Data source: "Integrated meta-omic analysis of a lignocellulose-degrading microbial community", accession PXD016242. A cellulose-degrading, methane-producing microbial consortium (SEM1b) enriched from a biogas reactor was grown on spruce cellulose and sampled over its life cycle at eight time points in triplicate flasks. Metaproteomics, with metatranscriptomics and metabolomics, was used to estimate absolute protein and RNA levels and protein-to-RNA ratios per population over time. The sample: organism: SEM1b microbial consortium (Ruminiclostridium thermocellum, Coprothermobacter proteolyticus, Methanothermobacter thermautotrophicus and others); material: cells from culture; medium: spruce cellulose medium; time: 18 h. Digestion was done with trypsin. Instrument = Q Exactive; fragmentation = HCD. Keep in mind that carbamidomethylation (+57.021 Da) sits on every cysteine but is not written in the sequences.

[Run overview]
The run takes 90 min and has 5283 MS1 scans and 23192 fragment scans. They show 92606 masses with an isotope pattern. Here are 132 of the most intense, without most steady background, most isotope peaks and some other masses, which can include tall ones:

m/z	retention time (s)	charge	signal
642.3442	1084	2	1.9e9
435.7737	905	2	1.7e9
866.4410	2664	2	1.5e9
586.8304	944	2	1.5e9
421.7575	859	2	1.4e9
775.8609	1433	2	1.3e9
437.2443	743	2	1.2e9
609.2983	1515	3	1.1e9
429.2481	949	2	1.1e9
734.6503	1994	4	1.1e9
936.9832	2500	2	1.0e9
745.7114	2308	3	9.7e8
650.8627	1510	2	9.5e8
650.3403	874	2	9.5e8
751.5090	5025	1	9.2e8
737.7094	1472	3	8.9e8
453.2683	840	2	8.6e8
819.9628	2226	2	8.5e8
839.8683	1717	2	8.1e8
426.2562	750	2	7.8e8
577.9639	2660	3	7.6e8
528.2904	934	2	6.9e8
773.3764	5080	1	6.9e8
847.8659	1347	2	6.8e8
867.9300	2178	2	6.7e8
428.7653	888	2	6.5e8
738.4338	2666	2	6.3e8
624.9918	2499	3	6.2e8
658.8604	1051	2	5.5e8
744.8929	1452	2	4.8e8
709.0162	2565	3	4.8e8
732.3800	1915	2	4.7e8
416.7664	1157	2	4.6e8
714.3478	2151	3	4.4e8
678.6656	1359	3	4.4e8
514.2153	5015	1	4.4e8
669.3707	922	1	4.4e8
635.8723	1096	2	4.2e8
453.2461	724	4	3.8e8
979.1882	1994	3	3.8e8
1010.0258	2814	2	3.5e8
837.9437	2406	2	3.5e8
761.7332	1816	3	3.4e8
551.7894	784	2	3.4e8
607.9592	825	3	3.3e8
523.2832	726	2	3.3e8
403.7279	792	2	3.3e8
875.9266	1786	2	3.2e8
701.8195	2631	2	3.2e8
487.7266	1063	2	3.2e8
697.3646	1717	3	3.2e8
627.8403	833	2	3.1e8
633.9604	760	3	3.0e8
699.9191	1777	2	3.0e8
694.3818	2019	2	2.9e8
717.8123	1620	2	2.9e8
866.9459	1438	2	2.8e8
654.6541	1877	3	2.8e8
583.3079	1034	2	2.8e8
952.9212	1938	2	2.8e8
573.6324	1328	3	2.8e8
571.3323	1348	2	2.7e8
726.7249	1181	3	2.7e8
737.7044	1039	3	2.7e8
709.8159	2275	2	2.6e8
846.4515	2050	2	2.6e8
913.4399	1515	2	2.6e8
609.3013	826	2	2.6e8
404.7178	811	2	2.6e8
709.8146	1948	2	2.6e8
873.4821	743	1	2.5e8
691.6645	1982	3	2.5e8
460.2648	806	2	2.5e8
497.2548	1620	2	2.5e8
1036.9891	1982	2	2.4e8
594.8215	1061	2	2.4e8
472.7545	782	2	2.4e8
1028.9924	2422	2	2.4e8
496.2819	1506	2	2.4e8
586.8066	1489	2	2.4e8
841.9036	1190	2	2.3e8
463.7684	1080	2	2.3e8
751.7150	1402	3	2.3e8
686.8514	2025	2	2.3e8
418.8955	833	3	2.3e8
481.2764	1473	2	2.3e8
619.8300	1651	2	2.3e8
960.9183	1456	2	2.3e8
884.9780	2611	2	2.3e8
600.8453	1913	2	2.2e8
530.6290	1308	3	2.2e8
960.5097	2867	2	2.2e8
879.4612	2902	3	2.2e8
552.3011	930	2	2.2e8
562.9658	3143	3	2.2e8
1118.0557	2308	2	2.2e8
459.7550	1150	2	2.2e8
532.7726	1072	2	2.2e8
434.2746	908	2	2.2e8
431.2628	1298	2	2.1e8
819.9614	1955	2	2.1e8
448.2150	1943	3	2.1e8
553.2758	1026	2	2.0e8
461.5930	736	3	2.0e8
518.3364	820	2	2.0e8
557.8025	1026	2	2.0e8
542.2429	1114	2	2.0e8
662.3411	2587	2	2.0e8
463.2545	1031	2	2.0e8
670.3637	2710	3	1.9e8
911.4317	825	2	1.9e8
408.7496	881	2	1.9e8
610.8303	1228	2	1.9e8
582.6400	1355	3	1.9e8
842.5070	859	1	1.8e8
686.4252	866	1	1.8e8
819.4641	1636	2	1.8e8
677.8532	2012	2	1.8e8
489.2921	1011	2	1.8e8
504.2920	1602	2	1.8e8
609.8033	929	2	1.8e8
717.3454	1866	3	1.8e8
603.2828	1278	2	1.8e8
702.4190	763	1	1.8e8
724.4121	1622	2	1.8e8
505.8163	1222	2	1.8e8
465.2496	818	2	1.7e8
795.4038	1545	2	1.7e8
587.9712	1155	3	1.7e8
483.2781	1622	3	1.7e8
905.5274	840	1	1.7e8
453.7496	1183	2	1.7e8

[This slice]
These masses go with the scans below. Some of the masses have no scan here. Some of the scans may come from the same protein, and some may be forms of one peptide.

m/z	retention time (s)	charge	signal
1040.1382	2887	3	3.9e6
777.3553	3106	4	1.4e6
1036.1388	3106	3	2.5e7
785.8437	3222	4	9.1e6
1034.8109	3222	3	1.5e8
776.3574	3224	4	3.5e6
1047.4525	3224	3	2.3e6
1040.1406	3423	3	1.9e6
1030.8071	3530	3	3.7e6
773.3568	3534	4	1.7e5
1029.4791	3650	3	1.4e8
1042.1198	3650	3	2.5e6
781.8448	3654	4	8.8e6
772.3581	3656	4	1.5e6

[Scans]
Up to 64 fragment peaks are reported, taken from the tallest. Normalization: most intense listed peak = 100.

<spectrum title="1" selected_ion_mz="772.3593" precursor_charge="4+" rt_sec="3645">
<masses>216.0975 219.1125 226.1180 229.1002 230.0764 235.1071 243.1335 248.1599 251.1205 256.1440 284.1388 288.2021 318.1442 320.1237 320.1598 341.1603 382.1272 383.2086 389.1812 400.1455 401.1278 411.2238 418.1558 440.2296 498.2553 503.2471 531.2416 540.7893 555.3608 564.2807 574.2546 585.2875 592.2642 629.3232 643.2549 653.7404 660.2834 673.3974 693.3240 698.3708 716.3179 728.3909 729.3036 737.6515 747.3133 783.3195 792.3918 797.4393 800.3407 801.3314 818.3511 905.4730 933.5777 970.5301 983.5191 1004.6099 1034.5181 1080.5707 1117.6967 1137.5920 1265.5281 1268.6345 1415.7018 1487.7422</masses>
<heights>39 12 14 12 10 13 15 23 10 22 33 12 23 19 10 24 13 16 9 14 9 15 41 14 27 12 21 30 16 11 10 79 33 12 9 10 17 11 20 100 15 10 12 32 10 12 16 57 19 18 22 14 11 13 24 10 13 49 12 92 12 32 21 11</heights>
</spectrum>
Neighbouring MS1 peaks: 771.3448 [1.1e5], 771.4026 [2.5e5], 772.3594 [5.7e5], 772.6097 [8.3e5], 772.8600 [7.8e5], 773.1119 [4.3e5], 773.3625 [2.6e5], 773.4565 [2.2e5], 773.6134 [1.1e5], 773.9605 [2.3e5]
Plausible peptides:
#1 NTSDIESAFGDGAYATAFMGPWVISSYTK (confidence 99%)
Protein: Extracellular solute-binding protein family 1 (Cthe_1020, A3DE73, Acetivibrio thermocellus)
Marked peaks:
* 216.0975 = b2
* 219.1125 = internal AF
* 230.0764 = internal GDG
* 235.1071 = internal AY
* 243.1335 = internal IE
* 248.1599 = y2
* 284.1388 = y5-H2O^2
* 320.1237 = internal FGD
* 320.1598 = internal TAF
* 341.1603 = internal GPW
* 383.2086 = internal PWV
* 400.1455 = b4-H2O
* 401.1278 = b4-NH3
* 411.2238 = y3
* 418.1558 = b4
* 440.2296 = internal GPWV
* 498.2553 = y4
* 503.2471 = a5
* 531.2416 = b5
* 540.7893 = y9^2
* 585.2875 = y5
* 643.2549 = b6-NH3
* 660.2834 = b6
* 698.3708 = y6
* 729.3036 = b7-H2O
* 747.3133 = b7
* 797.4393 = y7
* 800.3407 = b8-H2O
* 801.3314 = b8-NH3
* 818.3511 = b8
* 983.5191 = y8
* 1080.5707 = y9
* 1137.5920 = y10
* 1265.5281 = b13
* 1268.6345 = y11
* 1415.7018 = y12

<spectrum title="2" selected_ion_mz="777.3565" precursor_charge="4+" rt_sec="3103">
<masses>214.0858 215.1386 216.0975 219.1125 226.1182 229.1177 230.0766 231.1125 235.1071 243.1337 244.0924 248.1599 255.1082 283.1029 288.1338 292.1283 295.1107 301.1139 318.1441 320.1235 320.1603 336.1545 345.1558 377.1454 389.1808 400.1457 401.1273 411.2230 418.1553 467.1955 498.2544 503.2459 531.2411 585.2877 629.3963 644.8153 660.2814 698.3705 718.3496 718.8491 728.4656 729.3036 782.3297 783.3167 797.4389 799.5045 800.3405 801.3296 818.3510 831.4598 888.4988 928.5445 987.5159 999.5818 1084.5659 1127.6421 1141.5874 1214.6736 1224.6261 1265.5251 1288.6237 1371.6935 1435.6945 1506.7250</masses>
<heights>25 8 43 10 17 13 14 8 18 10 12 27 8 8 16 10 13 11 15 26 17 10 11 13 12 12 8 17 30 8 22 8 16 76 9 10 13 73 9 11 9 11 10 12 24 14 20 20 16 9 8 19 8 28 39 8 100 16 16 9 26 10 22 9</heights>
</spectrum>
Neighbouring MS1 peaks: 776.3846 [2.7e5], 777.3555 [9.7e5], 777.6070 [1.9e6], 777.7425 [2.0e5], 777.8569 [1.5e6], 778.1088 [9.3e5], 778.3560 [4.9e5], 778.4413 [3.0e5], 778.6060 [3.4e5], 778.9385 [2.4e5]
Compared with scan 1, this peptide measures about 19.99 Da heavier. The peaks in common include that scan's b8, b13, y2, y3, y4, y5, y6 and y7. Moved by the same mass: that scan's y11 to 1288.6237, y12 to 1435.6945.
Plausible peptides:
#1 NTSDIESAFGDGAYATAFM[+15.9949]GPW[+3.9949]VISSYTK (confidence 90%)
Protein: Extracellular solute-binding protein family 1 (Cthe_1020, A3DE73, Acetivibrio thermocellus)
Marked peaks:
* 215.1386 = internal IE-CO
* 216.0975 = b2
* 219.1125 = internal AF
* 229.1177 = internal DI
* 230.0766 = internal GDG
* 235.1071 = internal AY
* 243.1337 = internal IE
* 244.0924 = internal DGA
* 248.1599 = y2
* 288.1338 = internal PW[+3.9949]
* 292.1283 = internal GAY
* 295.1107 = internal FM[+15.9949]
* 301.1139 = internal GDGA
* 318.1441 = internal YAT-H2O
* 320.1235 = internal FGD
* 320.1603 = internal TAF
* 336.1545 = internal YAT
* 345.1558 = internal GPW[+3.9949]
* 377.1454 = internal FGDG
* 400.1457 = b4-H2O
* 401.1273 = b4-NH3
* 411.2230 = y3
* 418.1553 = b4
* 467.1955 = internal TAFM[+15.9949]
* 498.2544 = y4
* 503.2459 = a5
* 531.2411 = b5
* 585.2877 = y5
* 644.8153 = y11^2
* 660.2814 = b6
* 698.3705 = y6
* 718.3496 = y12^2
* 718.8491 = y12^2 M+1
* 729.3036 = b7-H2O
* 797.4389 = y7
* 800.3405 = b8-H2O
* 801.3296 = b8-NH3
* 818.3510 = b8
* 987.5159 = y8
* 1084.5659 = y9
* 1141.5874 = y10
* 1224.6261 = y11-CH4SO
* 1265.5251 = b13
* 1288.6237 = y11
* 1371.6935 = y12-CH4SO
* 1435.6945 = y12
* 1506.7250 = y13

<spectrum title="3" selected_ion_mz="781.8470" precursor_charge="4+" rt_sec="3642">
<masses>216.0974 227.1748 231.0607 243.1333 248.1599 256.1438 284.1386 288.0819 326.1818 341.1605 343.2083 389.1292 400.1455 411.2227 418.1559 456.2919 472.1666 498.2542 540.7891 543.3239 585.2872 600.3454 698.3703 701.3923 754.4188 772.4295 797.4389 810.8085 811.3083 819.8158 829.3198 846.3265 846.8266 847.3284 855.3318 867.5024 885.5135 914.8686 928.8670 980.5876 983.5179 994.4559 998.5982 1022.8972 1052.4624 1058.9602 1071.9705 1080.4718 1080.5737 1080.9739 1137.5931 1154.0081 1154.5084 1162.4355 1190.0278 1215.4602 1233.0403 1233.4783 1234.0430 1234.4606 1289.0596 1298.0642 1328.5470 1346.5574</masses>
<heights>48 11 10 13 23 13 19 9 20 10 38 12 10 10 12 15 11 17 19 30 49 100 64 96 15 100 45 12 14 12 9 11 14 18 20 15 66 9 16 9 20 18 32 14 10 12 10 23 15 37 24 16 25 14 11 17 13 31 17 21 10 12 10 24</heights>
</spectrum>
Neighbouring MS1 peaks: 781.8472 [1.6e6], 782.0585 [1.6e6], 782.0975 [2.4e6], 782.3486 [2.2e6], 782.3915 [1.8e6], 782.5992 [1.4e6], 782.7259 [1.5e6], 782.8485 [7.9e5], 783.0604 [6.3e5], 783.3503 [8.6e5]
Relative to scan 1, the neutral mass is about 37.95 Da heavier. The peaks in common include that scan's y4, y5, y6, y7, y8, y9, y9^2 and y10.
Plausible peptides:
#1 NTSDIESAFGDGAYATAFMGPWVISSYTK plus a potassium ion in place of a proton (+37.956 Da), site not determined (confidence 90%)
Protein: Extracellular solute-binding protein family 1 (Cthe_1020, A3DE73, Acetivibrio thermocellus)
Marked peaks:
* 216.0974 = b2
* 248.1599 = y2
* 284.1386 = y5-H2O^2
* 341.1605 = internal GPW
* 400.1455 = b4-H2O
* 411.2227 = y3
* 418.1559 = b4
* 498.2542 = y4
* 540.7891 = y9^2
* 585.2872 = y5
* 698.3703 = y6
* 797.4389 = y7
* 983.5179 = y8
* 1071.9705 = y20-NH3^2
* 1080.4718 = y20^2
* 1080.5737 = y9
* 1080.9739 = y20^2 M+1
* 1137.5931 = y10
* 1154.0081 = y21^2
* 1154.5084 = y21^2 M+1
* 1233.0403 = y23^2
* 1289.0596 = y24-NH3^2

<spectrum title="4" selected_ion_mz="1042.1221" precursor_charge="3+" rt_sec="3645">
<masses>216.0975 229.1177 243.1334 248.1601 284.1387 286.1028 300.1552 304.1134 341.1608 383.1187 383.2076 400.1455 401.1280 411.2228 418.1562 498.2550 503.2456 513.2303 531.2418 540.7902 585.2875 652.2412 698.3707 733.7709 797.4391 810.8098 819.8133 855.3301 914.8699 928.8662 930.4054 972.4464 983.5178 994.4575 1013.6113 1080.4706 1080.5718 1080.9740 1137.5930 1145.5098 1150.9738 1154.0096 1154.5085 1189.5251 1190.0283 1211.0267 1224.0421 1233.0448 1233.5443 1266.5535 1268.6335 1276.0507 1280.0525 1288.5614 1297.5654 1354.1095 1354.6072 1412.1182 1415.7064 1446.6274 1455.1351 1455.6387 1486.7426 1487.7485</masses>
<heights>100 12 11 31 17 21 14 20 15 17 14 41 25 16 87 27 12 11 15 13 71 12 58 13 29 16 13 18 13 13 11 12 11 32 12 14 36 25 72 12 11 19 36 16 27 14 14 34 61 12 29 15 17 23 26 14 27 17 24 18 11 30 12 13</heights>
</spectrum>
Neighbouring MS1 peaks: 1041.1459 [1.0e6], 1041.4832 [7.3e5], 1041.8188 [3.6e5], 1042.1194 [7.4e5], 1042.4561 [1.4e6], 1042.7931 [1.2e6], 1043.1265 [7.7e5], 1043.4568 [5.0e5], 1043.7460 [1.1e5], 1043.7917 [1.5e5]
Plausible peptides: no peptide assigned

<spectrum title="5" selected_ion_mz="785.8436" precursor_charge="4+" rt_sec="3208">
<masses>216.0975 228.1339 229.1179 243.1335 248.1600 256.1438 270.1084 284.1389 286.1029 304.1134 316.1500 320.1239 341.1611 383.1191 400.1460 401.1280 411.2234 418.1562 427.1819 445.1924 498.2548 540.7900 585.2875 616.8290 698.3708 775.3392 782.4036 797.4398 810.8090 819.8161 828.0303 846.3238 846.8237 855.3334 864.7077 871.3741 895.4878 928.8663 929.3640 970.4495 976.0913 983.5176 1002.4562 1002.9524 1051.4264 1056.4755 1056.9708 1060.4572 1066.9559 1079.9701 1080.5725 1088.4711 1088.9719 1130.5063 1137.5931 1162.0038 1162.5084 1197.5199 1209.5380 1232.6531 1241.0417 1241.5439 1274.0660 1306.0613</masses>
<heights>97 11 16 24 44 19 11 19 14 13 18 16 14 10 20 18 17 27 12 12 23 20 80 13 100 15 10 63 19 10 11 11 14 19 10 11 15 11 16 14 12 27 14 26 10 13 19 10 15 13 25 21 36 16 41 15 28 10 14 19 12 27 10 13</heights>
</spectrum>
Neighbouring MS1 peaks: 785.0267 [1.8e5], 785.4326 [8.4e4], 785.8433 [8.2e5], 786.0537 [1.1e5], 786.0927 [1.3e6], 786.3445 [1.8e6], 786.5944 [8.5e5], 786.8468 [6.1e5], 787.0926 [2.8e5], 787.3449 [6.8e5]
Relative to scan 2, the neutral mass is about 33.95 Da heavier. Recurring here: that scan's b2, b4, y2, y3, y4, y5, y6 and y7.
Plausible peptides:
#1 NTSDIESAFGDGAYATAFM[+15.9949]GPWVISSYTK, carrying a calcium ion in place of two protons (+37.947 Da) at an undetermined site (confidence 90%)
Protein: Extracellular solute-binding protein family 1 (Cthe_1020, A3DE73, Acetivibrio thermocellus)
Marked peaks:
* 216.0975 = b2
* 229.1179 = internal DI
* 243.1335 = internal IE
* 248.1600 = y2
* 284.1389 = y5-H2O^2
* 286.1029 = b3-NH3
* 304.1134 = internal TSD
* 316.1500 = internal SDI
* 341.1611 = internal GPW
* 400.1460 = b4-H2O
* 401.1280 = b4-NH3
* 411.2234 = y3
* 418.1562 = b4
* 445.1924 = internal SDIE
* 498.2548 = y4
* 540.7900 = y9^2
* 585.2875 = y5
* 698.3708 = y6
* 797.4398 = y7
* 983.5176 = y8
* 1056.4755 = y20-CH4SO^2
* 1056.9708 = y20-CH4SO^2 M+1
* 1080.5725 = y9
* 1088.4711 = y20^2
* 1088.9719 = y20^2 M+1
* 1137.5931 = y10
* 1162.0038 = y21^2
* 1162.5084 = y21^2 M+1
* 1197.5199 = y22^2
* 1241.0417 = y23^2
* 1241.5439 = y23^2 M+1

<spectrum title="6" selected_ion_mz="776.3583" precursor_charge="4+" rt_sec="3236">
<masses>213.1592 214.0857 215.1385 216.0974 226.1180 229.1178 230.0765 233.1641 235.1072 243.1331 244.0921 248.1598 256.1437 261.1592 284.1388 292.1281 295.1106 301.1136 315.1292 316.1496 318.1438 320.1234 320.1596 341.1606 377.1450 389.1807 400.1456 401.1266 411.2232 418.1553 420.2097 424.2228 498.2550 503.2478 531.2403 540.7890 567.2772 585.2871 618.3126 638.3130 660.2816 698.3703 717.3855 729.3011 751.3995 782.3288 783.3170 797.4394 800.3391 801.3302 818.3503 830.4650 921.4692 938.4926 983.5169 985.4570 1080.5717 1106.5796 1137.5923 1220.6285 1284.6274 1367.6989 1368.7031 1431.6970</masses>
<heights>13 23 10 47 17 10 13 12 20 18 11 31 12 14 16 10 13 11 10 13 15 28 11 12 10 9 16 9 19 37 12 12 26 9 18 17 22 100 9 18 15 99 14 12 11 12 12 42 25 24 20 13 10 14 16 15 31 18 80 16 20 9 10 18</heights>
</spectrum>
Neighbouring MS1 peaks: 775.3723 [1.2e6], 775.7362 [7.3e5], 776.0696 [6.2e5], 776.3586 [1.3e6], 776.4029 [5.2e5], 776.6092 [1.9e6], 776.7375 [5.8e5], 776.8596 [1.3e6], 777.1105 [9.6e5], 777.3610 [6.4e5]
Compared with scan 2, the neutral mass is about 3.99 Da lighter. Shared peaks include that scan's b6, b8, y2, y3, y4, y5, y6 and y7. Moved by the same mass: scan 2's y8 to 983.5169, y9 to 1080.5717, y10 to 1137.5923, y11 to 1284.6274, y12 to 1431.6970.
Plausible peptides:
#1 NTSDIESAFGDGAYATAFM[+15.9949]GPWVISSYTK (confidence 99%)
Protein: Extracellular solute-binding protein family 1 (Cthe_1020, A3DE73, Acetivibrio thermocellus)
Marked peaks:
* 213.1592 = internal VI
* 215.1385 = internal IE-CO
* 216.0974 = b2
* 229.1178 = internal DI
* 230.0765 = internal GDG
* 235.1072 = internal AY
* 243.1331 = internal IE
* 244.0921 = internal DGA
* 248.1598 = y2
* 284.1388 = y5-H2O^2
* 292.1281 = internal GAY
* 295.1106 = internal FM[+15.9949]
* 301.1136 = internal GDGA
* 316.1496 = internal SDI
* 320.1234 = internal FGD
* 320.1596 = internal TAF
* 341.1606 = internal GPW
* 377.1450 = internal FGDG
* 400.1456 = b4-H2O
* 401.1266 = b4-NH3
* 411.2232 = y3
* 418.1553 = b4
* 498.2550 = y4
* 503.2478 = a5
* 531.2403 = b5
* 540.7890 = y9^2
* 567.2772 = y5-H2O
* 585.2871 = y5
* 660.2816 = b6
* 698.3703 = y6
* 729.3011 = b7-H2O
* 797.4394 = y7
* 800.3391 = b8-H2O
* 801.3302 = b8-NH3
* 818.3503 = b8
* 983.5169 = y8
* 1080.5717 = y9
* 1137.5923 = y10
* 1220.6285 = y11-CH4SO
* 1284.6274 = y11
* 1367.6989 = y12-CH4SO
* 1368.7031 = y12-CH4SO M+1
* 1431.6970 = y12

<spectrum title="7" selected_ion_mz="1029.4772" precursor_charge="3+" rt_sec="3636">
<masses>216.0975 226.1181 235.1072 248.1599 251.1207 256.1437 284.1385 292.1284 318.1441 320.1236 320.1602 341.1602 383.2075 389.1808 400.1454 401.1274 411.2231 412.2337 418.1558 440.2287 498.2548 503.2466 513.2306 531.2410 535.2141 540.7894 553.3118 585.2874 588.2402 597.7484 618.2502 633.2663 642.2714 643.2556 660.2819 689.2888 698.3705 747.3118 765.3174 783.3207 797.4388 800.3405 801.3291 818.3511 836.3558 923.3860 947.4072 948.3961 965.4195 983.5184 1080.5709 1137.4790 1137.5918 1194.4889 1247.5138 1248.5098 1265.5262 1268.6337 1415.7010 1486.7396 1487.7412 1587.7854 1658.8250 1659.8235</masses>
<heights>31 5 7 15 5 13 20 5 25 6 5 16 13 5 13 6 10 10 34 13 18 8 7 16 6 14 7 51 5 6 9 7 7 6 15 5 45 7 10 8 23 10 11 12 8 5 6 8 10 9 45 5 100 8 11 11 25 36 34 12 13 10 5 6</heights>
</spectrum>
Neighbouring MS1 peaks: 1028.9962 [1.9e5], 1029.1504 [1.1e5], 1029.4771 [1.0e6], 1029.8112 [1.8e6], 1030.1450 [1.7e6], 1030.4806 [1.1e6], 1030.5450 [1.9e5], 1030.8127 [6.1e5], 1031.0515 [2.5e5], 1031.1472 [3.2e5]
The same neutral mass as scan 1, in a different charge state and at about the same time. Shared peaks include that scan's y6, y7, y8, y9, y9^2, y10, y11 and y12.
Plausible peptides:
#1 NTSDIESAFGDGAYATAFMGPWVISSYTK (confidence 99%)
Protein: Extracellular solute-binding protein family 1 (Cthe_1020, A3DE73, Acetivibrio thermocellus)
Marked peaks:
* 216.0975 = b2
* 235.1072 = internal AY
* 248.1599 = y2
* 284.1385 = y5-H2O^2
* 292.1284 = internal GAY
* 320.1236 = internal FGD
* 320.1602 = internal TAF
* 341.1602 = internal GPW
* 383.2075 = internal PWV
* 400.1454 = b4-H2O
* 401.1274 = b4-NH3
* 411.2231 = y3
* 418.1558 = b4
* 440.2287 = internal GPWV
* 498.2548 = y4
* 503.2466 = a5
* 513.2306 = b5-H2O
* 531.2410 = b5
* 540.7894 = y9^2
* 585.2874 = y5
* 642.2714 = b6-H2O
* 643.2556 = b6-NH3
* 660.2819 = b6
* 698.3705 = y6
* 747.3118 = b7
* 797.4388 = y7
* 800.3405 = b8-H2O
* 801.3291 = b8-NH3
* 818.3511 = b8
* 947.4072 = b9-H2O
* 948.3961 = b9-NH3
* 965.4195 = b9
* 983.5184 = y8
* 1080.5709 = y9
* 1137.5918 = y10
* 1194.4889 = b12
* 1247.5138 = b13-H2O
* 1248.5098 = b13-NH3
* 1265.5262 = b13
* 1268.6337 = y11
* 1415.7010 = y12
* 1486.7396 = y13
* 1487.7412 = y13 M+1
* 1587.7854 = y14
* 1658.8250 = y15
* 1659.8235 = y15 M+1

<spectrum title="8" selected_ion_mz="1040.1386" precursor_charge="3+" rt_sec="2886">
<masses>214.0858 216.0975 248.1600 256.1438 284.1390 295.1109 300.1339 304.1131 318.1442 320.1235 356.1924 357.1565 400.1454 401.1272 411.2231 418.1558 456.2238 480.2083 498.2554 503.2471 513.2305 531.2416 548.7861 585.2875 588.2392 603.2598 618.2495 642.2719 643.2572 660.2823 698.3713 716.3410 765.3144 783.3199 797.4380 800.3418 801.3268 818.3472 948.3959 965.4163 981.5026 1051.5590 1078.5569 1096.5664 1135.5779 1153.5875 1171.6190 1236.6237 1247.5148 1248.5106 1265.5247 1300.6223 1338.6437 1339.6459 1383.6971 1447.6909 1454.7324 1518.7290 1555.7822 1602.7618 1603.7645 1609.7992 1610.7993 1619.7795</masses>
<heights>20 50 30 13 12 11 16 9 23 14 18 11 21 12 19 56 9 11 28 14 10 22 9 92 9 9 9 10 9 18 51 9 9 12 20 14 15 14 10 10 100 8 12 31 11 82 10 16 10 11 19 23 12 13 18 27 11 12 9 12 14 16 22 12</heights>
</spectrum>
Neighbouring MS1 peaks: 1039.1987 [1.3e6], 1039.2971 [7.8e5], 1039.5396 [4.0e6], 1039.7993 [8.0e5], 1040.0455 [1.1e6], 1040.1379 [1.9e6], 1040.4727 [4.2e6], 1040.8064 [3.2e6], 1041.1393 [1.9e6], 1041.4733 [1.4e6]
Compared with scan 6, the neutral mass is about 15.99 Da heavier. The peaks in common include that scan's b6, b8, y2, y3, y4, y5, y6 and y7. Shifted by that mass, divided by the ion's charge: scan 6's y9 to 1096.5664, y9^2 to 548.7861, y10 to 1153.5875, y11 to 1300.6223, y12 to 1447.6909.
Plausible peptides:
#1 NTSDIESAFGDGAYATAFM[+15.9949]GPW[+15.9949]VISSYTK (confidence 65%)
#2 NTSDIESAFGDGAYATAFM[+15.9949]GP[+15.9949]WVISSYTK (confidence 10%)
Protein: Extracellular solute-binding protein family 1 (Cthe_1020, A3DE73, Acetivibrio thermocellus), if the peptide is right
Marked peaks (first sequence):
* 216.0975 = b2
* 248.1600 = y2
* 284.1390 = y5-H2O^2
* 295.1109 = internal FM[+15.9949]
* 300.1339 = internal PW[+15.9949]
* 304.1131 = internal TSD
* 320.1235 = internal FGD
* 357.1565 = internal GPW[+15.9949]
* 400.1454 = b4-H2O
* 401.1272 = b4-NH3
* 411.2231 = y3
* 418.1558 = b4
* 456.2238 = internal GPW[+15.9949]V
* 498.2554 = y4
* 503.2471 = a5
* 513.2305 = b5-H2O
* 531.2416 = b5
* 548.7861 = y9^2
* 585.2875 = y5
* 642.2719 = b6-H2O
* 643.2572 = b6-NH3
* 660.2823 = b6
* 698.3713 = y6
* 797.4380 = y7
* 800.3418 = b8-H2O
* 801.3268 = b8-NH3
* 818.3472 = b8
* 948.3959 = b9-NH3
* 965.4163 = b9
* 981.5026 = y8-H2O
* 1078.5569 = y9-H2O
* 1096.5664 = y9
* 1135.5779 = y10-H2O
* 1153.5875 = y10
* 1236.6237 = y11-CH4SO
* 1247.5148 = b13-H2O
* 1248.5106 = b13-NH3
* 1265.5247 = b13
* 1300.6223 = y11
* 1383.6971 = y12-CH4SO
* 1447.6909 = y12
* 1454.7324 = y13-CH4SO
* 1518.7290 = y13
* 1555.7822 = y14-CH4SO
* 1602.7618 = y14-NH3
* 1603.7645 = y14-NH3 M+1
* 1619.7795 = y14

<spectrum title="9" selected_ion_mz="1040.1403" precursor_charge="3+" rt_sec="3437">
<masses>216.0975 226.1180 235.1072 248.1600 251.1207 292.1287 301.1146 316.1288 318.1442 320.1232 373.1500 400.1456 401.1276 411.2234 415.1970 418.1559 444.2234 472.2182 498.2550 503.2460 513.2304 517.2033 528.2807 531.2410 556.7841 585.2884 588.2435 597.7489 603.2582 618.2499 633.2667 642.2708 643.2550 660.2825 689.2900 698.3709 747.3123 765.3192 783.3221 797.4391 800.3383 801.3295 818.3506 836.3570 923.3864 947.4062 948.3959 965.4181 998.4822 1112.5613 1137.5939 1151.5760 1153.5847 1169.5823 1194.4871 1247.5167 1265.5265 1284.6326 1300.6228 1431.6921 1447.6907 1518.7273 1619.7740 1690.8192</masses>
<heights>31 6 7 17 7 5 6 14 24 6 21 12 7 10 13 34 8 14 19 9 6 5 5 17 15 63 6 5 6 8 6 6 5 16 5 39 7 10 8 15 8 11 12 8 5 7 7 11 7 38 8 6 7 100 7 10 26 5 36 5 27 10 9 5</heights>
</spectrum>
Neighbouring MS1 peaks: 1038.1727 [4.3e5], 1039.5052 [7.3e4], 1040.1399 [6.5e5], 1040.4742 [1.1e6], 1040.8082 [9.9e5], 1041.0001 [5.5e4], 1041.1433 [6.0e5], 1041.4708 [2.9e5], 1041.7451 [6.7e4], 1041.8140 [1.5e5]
Compared with scan 7, this peptide measures about 31.99 Da heavier. Shared peaks include that scan's b12, b13, y2, y3, y4, y5, y6 and y7. Shifted by that mass, divided by the ion's charge: scan 7's y9 to 1112.5613, y9^2 to 556.7841, y10 to 1169.5823, y11 to 1300.6228, y12 to 1447.6907.
Plausible peptides:
#1 NTSDIESAFGDGAYATAFMGPW[+31.9898]VISSYTK (confidence 90%)
Protein: Extracellular solute-binding protein family 1 (Cthe_1020, A3DE73, Acetivibrio thermocellus)
Marked peaks:
* 216.0975 = b2
* 235.1072 = internal AY
* 248.1600 = y2
* 292.1287 = internal GAY
* 301.1146 = internal GDGA
* 316.1288 = internal PW[+31.9898]
* 318.1442 = internal W[+31.9898]V
* 320.1232 = internal FGD
* 373.1500 = internal GPW[+31.9898]
* 400.1456 = b4-H2O
* 401.1276 = b4-NH3
* 411.2234 = y3
* 415.1970 = internal PW[+31.9898]V
* 418.1559 = b4
* 472.2182 = internal GPW[+31.9898]V
* 498.2550 = y4
* 503.2460 = a5
* 513.2304 = b5-H2O
* 528.2807 = internal PW[+31.9898]VI
* 531.2410 = b5
* 556.7841 = y9^2
* 585.2884 = y5
* 642.2708 = b6-H2O
* 643.2550 = b6-NH3
* 660.2825 = b6
* 698.3709 = y6
* 747.3123 = b7
* 797.4391 = y7
* 800.3383 = b8-H2O
* 801.3295 = b8-NH3
* 818.3506 = b8
* 947.4062 = b9-H2O
* 948.3959 = b9-NH3
* 965.4181 = b9
* 998.4822 = y8-NH3
* 1112.5613 = y9
* 1151.5760 = y10-H2O
* 1169.5823 = y10
* 1194.4871 = b12
* 1247.5167 = b13-H2O
* 1265.5265 = b13
* 1300.6228 = y11
* 1447.6907 = y12
* 1518.7273 = y13
* 1619.7740 = y14
* 1690.8192 = y15

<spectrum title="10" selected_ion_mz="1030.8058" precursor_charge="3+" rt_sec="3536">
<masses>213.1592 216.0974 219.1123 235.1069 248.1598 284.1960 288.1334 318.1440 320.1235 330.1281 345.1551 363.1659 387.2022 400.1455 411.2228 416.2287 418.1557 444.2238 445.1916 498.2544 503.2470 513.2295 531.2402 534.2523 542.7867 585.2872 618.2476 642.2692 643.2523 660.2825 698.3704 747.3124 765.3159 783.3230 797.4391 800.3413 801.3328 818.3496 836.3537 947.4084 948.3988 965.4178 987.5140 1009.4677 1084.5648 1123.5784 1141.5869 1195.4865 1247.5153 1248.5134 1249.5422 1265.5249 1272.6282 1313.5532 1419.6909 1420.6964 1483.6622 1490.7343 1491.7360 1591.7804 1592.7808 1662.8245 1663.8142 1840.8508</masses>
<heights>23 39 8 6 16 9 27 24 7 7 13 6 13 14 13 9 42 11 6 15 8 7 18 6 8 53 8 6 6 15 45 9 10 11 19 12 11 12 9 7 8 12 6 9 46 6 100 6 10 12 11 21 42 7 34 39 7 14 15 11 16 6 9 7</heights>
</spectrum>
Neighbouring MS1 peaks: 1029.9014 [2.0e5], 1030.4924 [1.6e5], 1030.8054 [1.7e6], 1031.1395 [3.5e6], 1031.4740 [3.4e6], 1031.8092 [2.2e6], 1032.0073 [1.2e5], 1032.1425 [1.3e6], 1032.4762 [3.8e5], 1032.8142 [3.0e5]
Against scan 7, this peptide measures about 3.99 Da heavier. The peaks in common include scan 7's b9, b13, y2, y3, y4, y5, y6 and y7. Shifted by that mass, divided by the ion's charge: scan 7's y8 to 987.5140, y9 to 1084.5648, y9^2 to 542.7867, y10 to 1141.5869, y11 to 1272.6282.
Plausible peptides:
#1 NTSDIESAFGDGAYATAFMGPW[+3.9949]VISSYTK (confidence 90%)
Protein: Extracellular solute-binding protein family 1 (Cthe_1020, A3DE73, Acetivibrio thermocellus)
Marked peaks:
* 213.1592 = internal VI
* 216.0974 = b2
* 219.1123 = internal AF
* 235.1069 = internal AY
* 248.1598 = y2
* 288.1334 = internal PW[+3.9949]
* 320.1235 = internal FGD
* 345.1551 = internal GPW[+3.9949]
* 363.1659 = internal SAFG
* 387.2022 = internal PW[+3.9949]V
* 400.1455 = b4-H2O
* 411.2228 = y3
* 418.1557 = b4
* 444.2238 = internal GPW[+3.9949]V
* 445.1916 = internal SDIE
* 498.2544 = y4
* 503.2470 = a5
* 513.2295 = b5-H2O
* 531.2402 = b5
* 542.7867 = y9^2
* 585.2872 = y5
* 642.2692 = b6-H2O
* 643.2523 = b6-NH3
* 660.2825 = b6
* 698.3704 = y6
* 747.3124 = b7
* 797.4391 = y7
* 800.3413 = b8-H2O
* 818.3496 = b8
* 947.4084 = b9-H2O
* 948.3988 = b9-NH3
* 965.4178 = b9
* 987.5140 = y8
* 1084.5648 = y9
* 1123.5784 = y10-H2O
* 1141.5869 = y10
* 1247.5153 = b13-H2O
* 1248.5134 = b13-H2O M+1
* 1265.5249 = b13
* 1272.6282 = y11
* 1419.6909 = y12
* 1420.6964 = y12 M+1
* 1490.7343 = y13
* 1491.7360 = y13 M+1
* 1591.7804 = y14
* 1592.7808 = y14 M+1
* 1662.8245 = y15
* 1663.8142 = y15 M+1

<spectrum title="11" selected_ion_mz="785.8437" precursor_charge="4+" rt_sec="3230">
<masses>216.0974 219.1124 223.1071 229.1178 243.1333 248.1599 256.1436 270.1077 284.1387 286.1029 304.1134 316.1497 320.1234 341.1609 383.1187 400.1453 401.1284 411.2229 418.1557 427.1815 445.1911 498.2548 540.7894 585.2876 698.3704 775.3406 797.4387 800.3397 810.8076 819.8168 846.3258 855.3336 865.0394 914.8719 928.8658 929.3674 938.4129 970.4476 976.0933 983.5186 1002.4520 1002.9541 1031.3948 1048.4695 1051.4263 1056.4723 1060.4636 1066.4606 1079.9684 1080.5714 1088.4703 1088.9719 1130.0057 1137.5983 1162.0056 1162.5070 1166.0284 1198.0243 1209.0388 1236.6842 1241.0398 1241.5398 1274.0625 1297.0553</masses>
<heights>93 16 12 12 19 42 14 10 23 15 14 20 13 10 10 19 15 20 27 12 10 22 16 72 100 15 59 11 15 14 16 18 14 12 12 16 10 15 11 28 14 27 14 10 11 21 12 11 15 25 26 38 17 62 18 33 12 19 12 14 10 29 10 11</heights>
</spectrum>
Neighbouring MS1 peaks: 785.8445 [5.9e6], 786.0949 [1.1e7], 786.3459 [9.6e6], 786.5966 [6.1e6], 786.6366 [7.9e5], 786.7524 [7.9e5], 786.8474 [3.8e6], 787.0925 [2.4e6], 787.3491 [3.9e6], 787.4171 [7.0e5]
Same neutral mass and time as scan 5, whose y7, y8, y9, y9^2, y10, y20^2, y21^2 and y23^2 recur. So this is probably the same peptide, although on its own this scan gives no match.
Plausible peptides: no peptide assigned

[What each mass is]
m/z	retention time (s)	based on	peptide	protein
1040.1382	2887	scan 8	NTSDIESAFGDGAYATAFM[+15.9949]GPW[+15.9949]VISSYTK (uncertain)	Extracellular solute-binding protein family 1 (A3DE73), if the peptide is right
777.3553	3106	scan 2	NTSDIESAFGDGAYATAFM[+15.9949]GPW[+3.9949]VISSYTK	Extracellular solute-binding protein family 1 (A3DE73)
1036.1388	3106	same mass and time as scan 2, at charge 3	NTSDIESAFGDGAYATAFM[+15.9949]GPW[+3.9949]VISSYTK	Extracellular solute-binding protein family 1 (A3DE73)
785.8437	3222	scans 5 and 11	NTSDIESAFGDGAYATAFM[+15.9949]GPWVISSYTK + a calcium ion in place of two protons (+37.947 Da) (site open)	Extracellular solute-binding protein family 1 (A3DE73)
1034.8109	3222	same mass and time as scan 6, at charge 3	NTSDIESAFGDGAYATAFM[+15.9949]GPWVISSYTK	Extracellular solute-binding protein family 1 (A3DE73)
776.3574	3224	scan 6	NTSDIESAFGDGAYATAFM[+15.9949]GPWVISSYTK	Extracellular solute-binding protein family 1 (A3DE73)
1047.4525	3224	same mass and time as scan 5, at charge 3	NTSDIESAFGDGAYATAFM[+15.9949]GPWVISSYTK, carrying a calcium ion in place of two protons (+37.947 Da) at an undetermined site	Extracellular solute-binding protein family 1 (A3DE73)
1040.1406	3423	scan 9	NTSDIESAFGDGAYATAFMGPW[+31.9898]VISSYTK	Extracellular solute-binding protein family 1 (A3DE73)
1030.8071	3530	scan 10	NTSDIESAFGDGAYATAFMGPW[+3.9949]VISSYTK	Extracellular solute-binding protein family 1 (A3DE73)
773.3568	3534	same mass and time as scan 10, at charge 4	NTSDIESAFGDGAYATAFMGPW[+3.9949]VISSYTK	Extracellular solute-binding protein family 1 (A3DE73)
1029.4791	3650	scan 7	NTSDIESAFGDGAYATAFMGPWVISSYTK	Extracellular solute-binding protein family 1 (A3DE73)
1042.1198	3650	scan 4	unknown	-
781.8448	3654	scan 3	NTSDIESAFGDGAYATAFMGPWVISSYTK plus a potassium ion in place of a proton (+37.956 Da), site not determined	Extracellular solute-binding protein family 1 (A3DE73)
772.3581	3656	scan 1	NTSDIESAFGDGAYATAFMGPWVISSYTK	Extracellular solute-binding protein family 1 (A3DE73)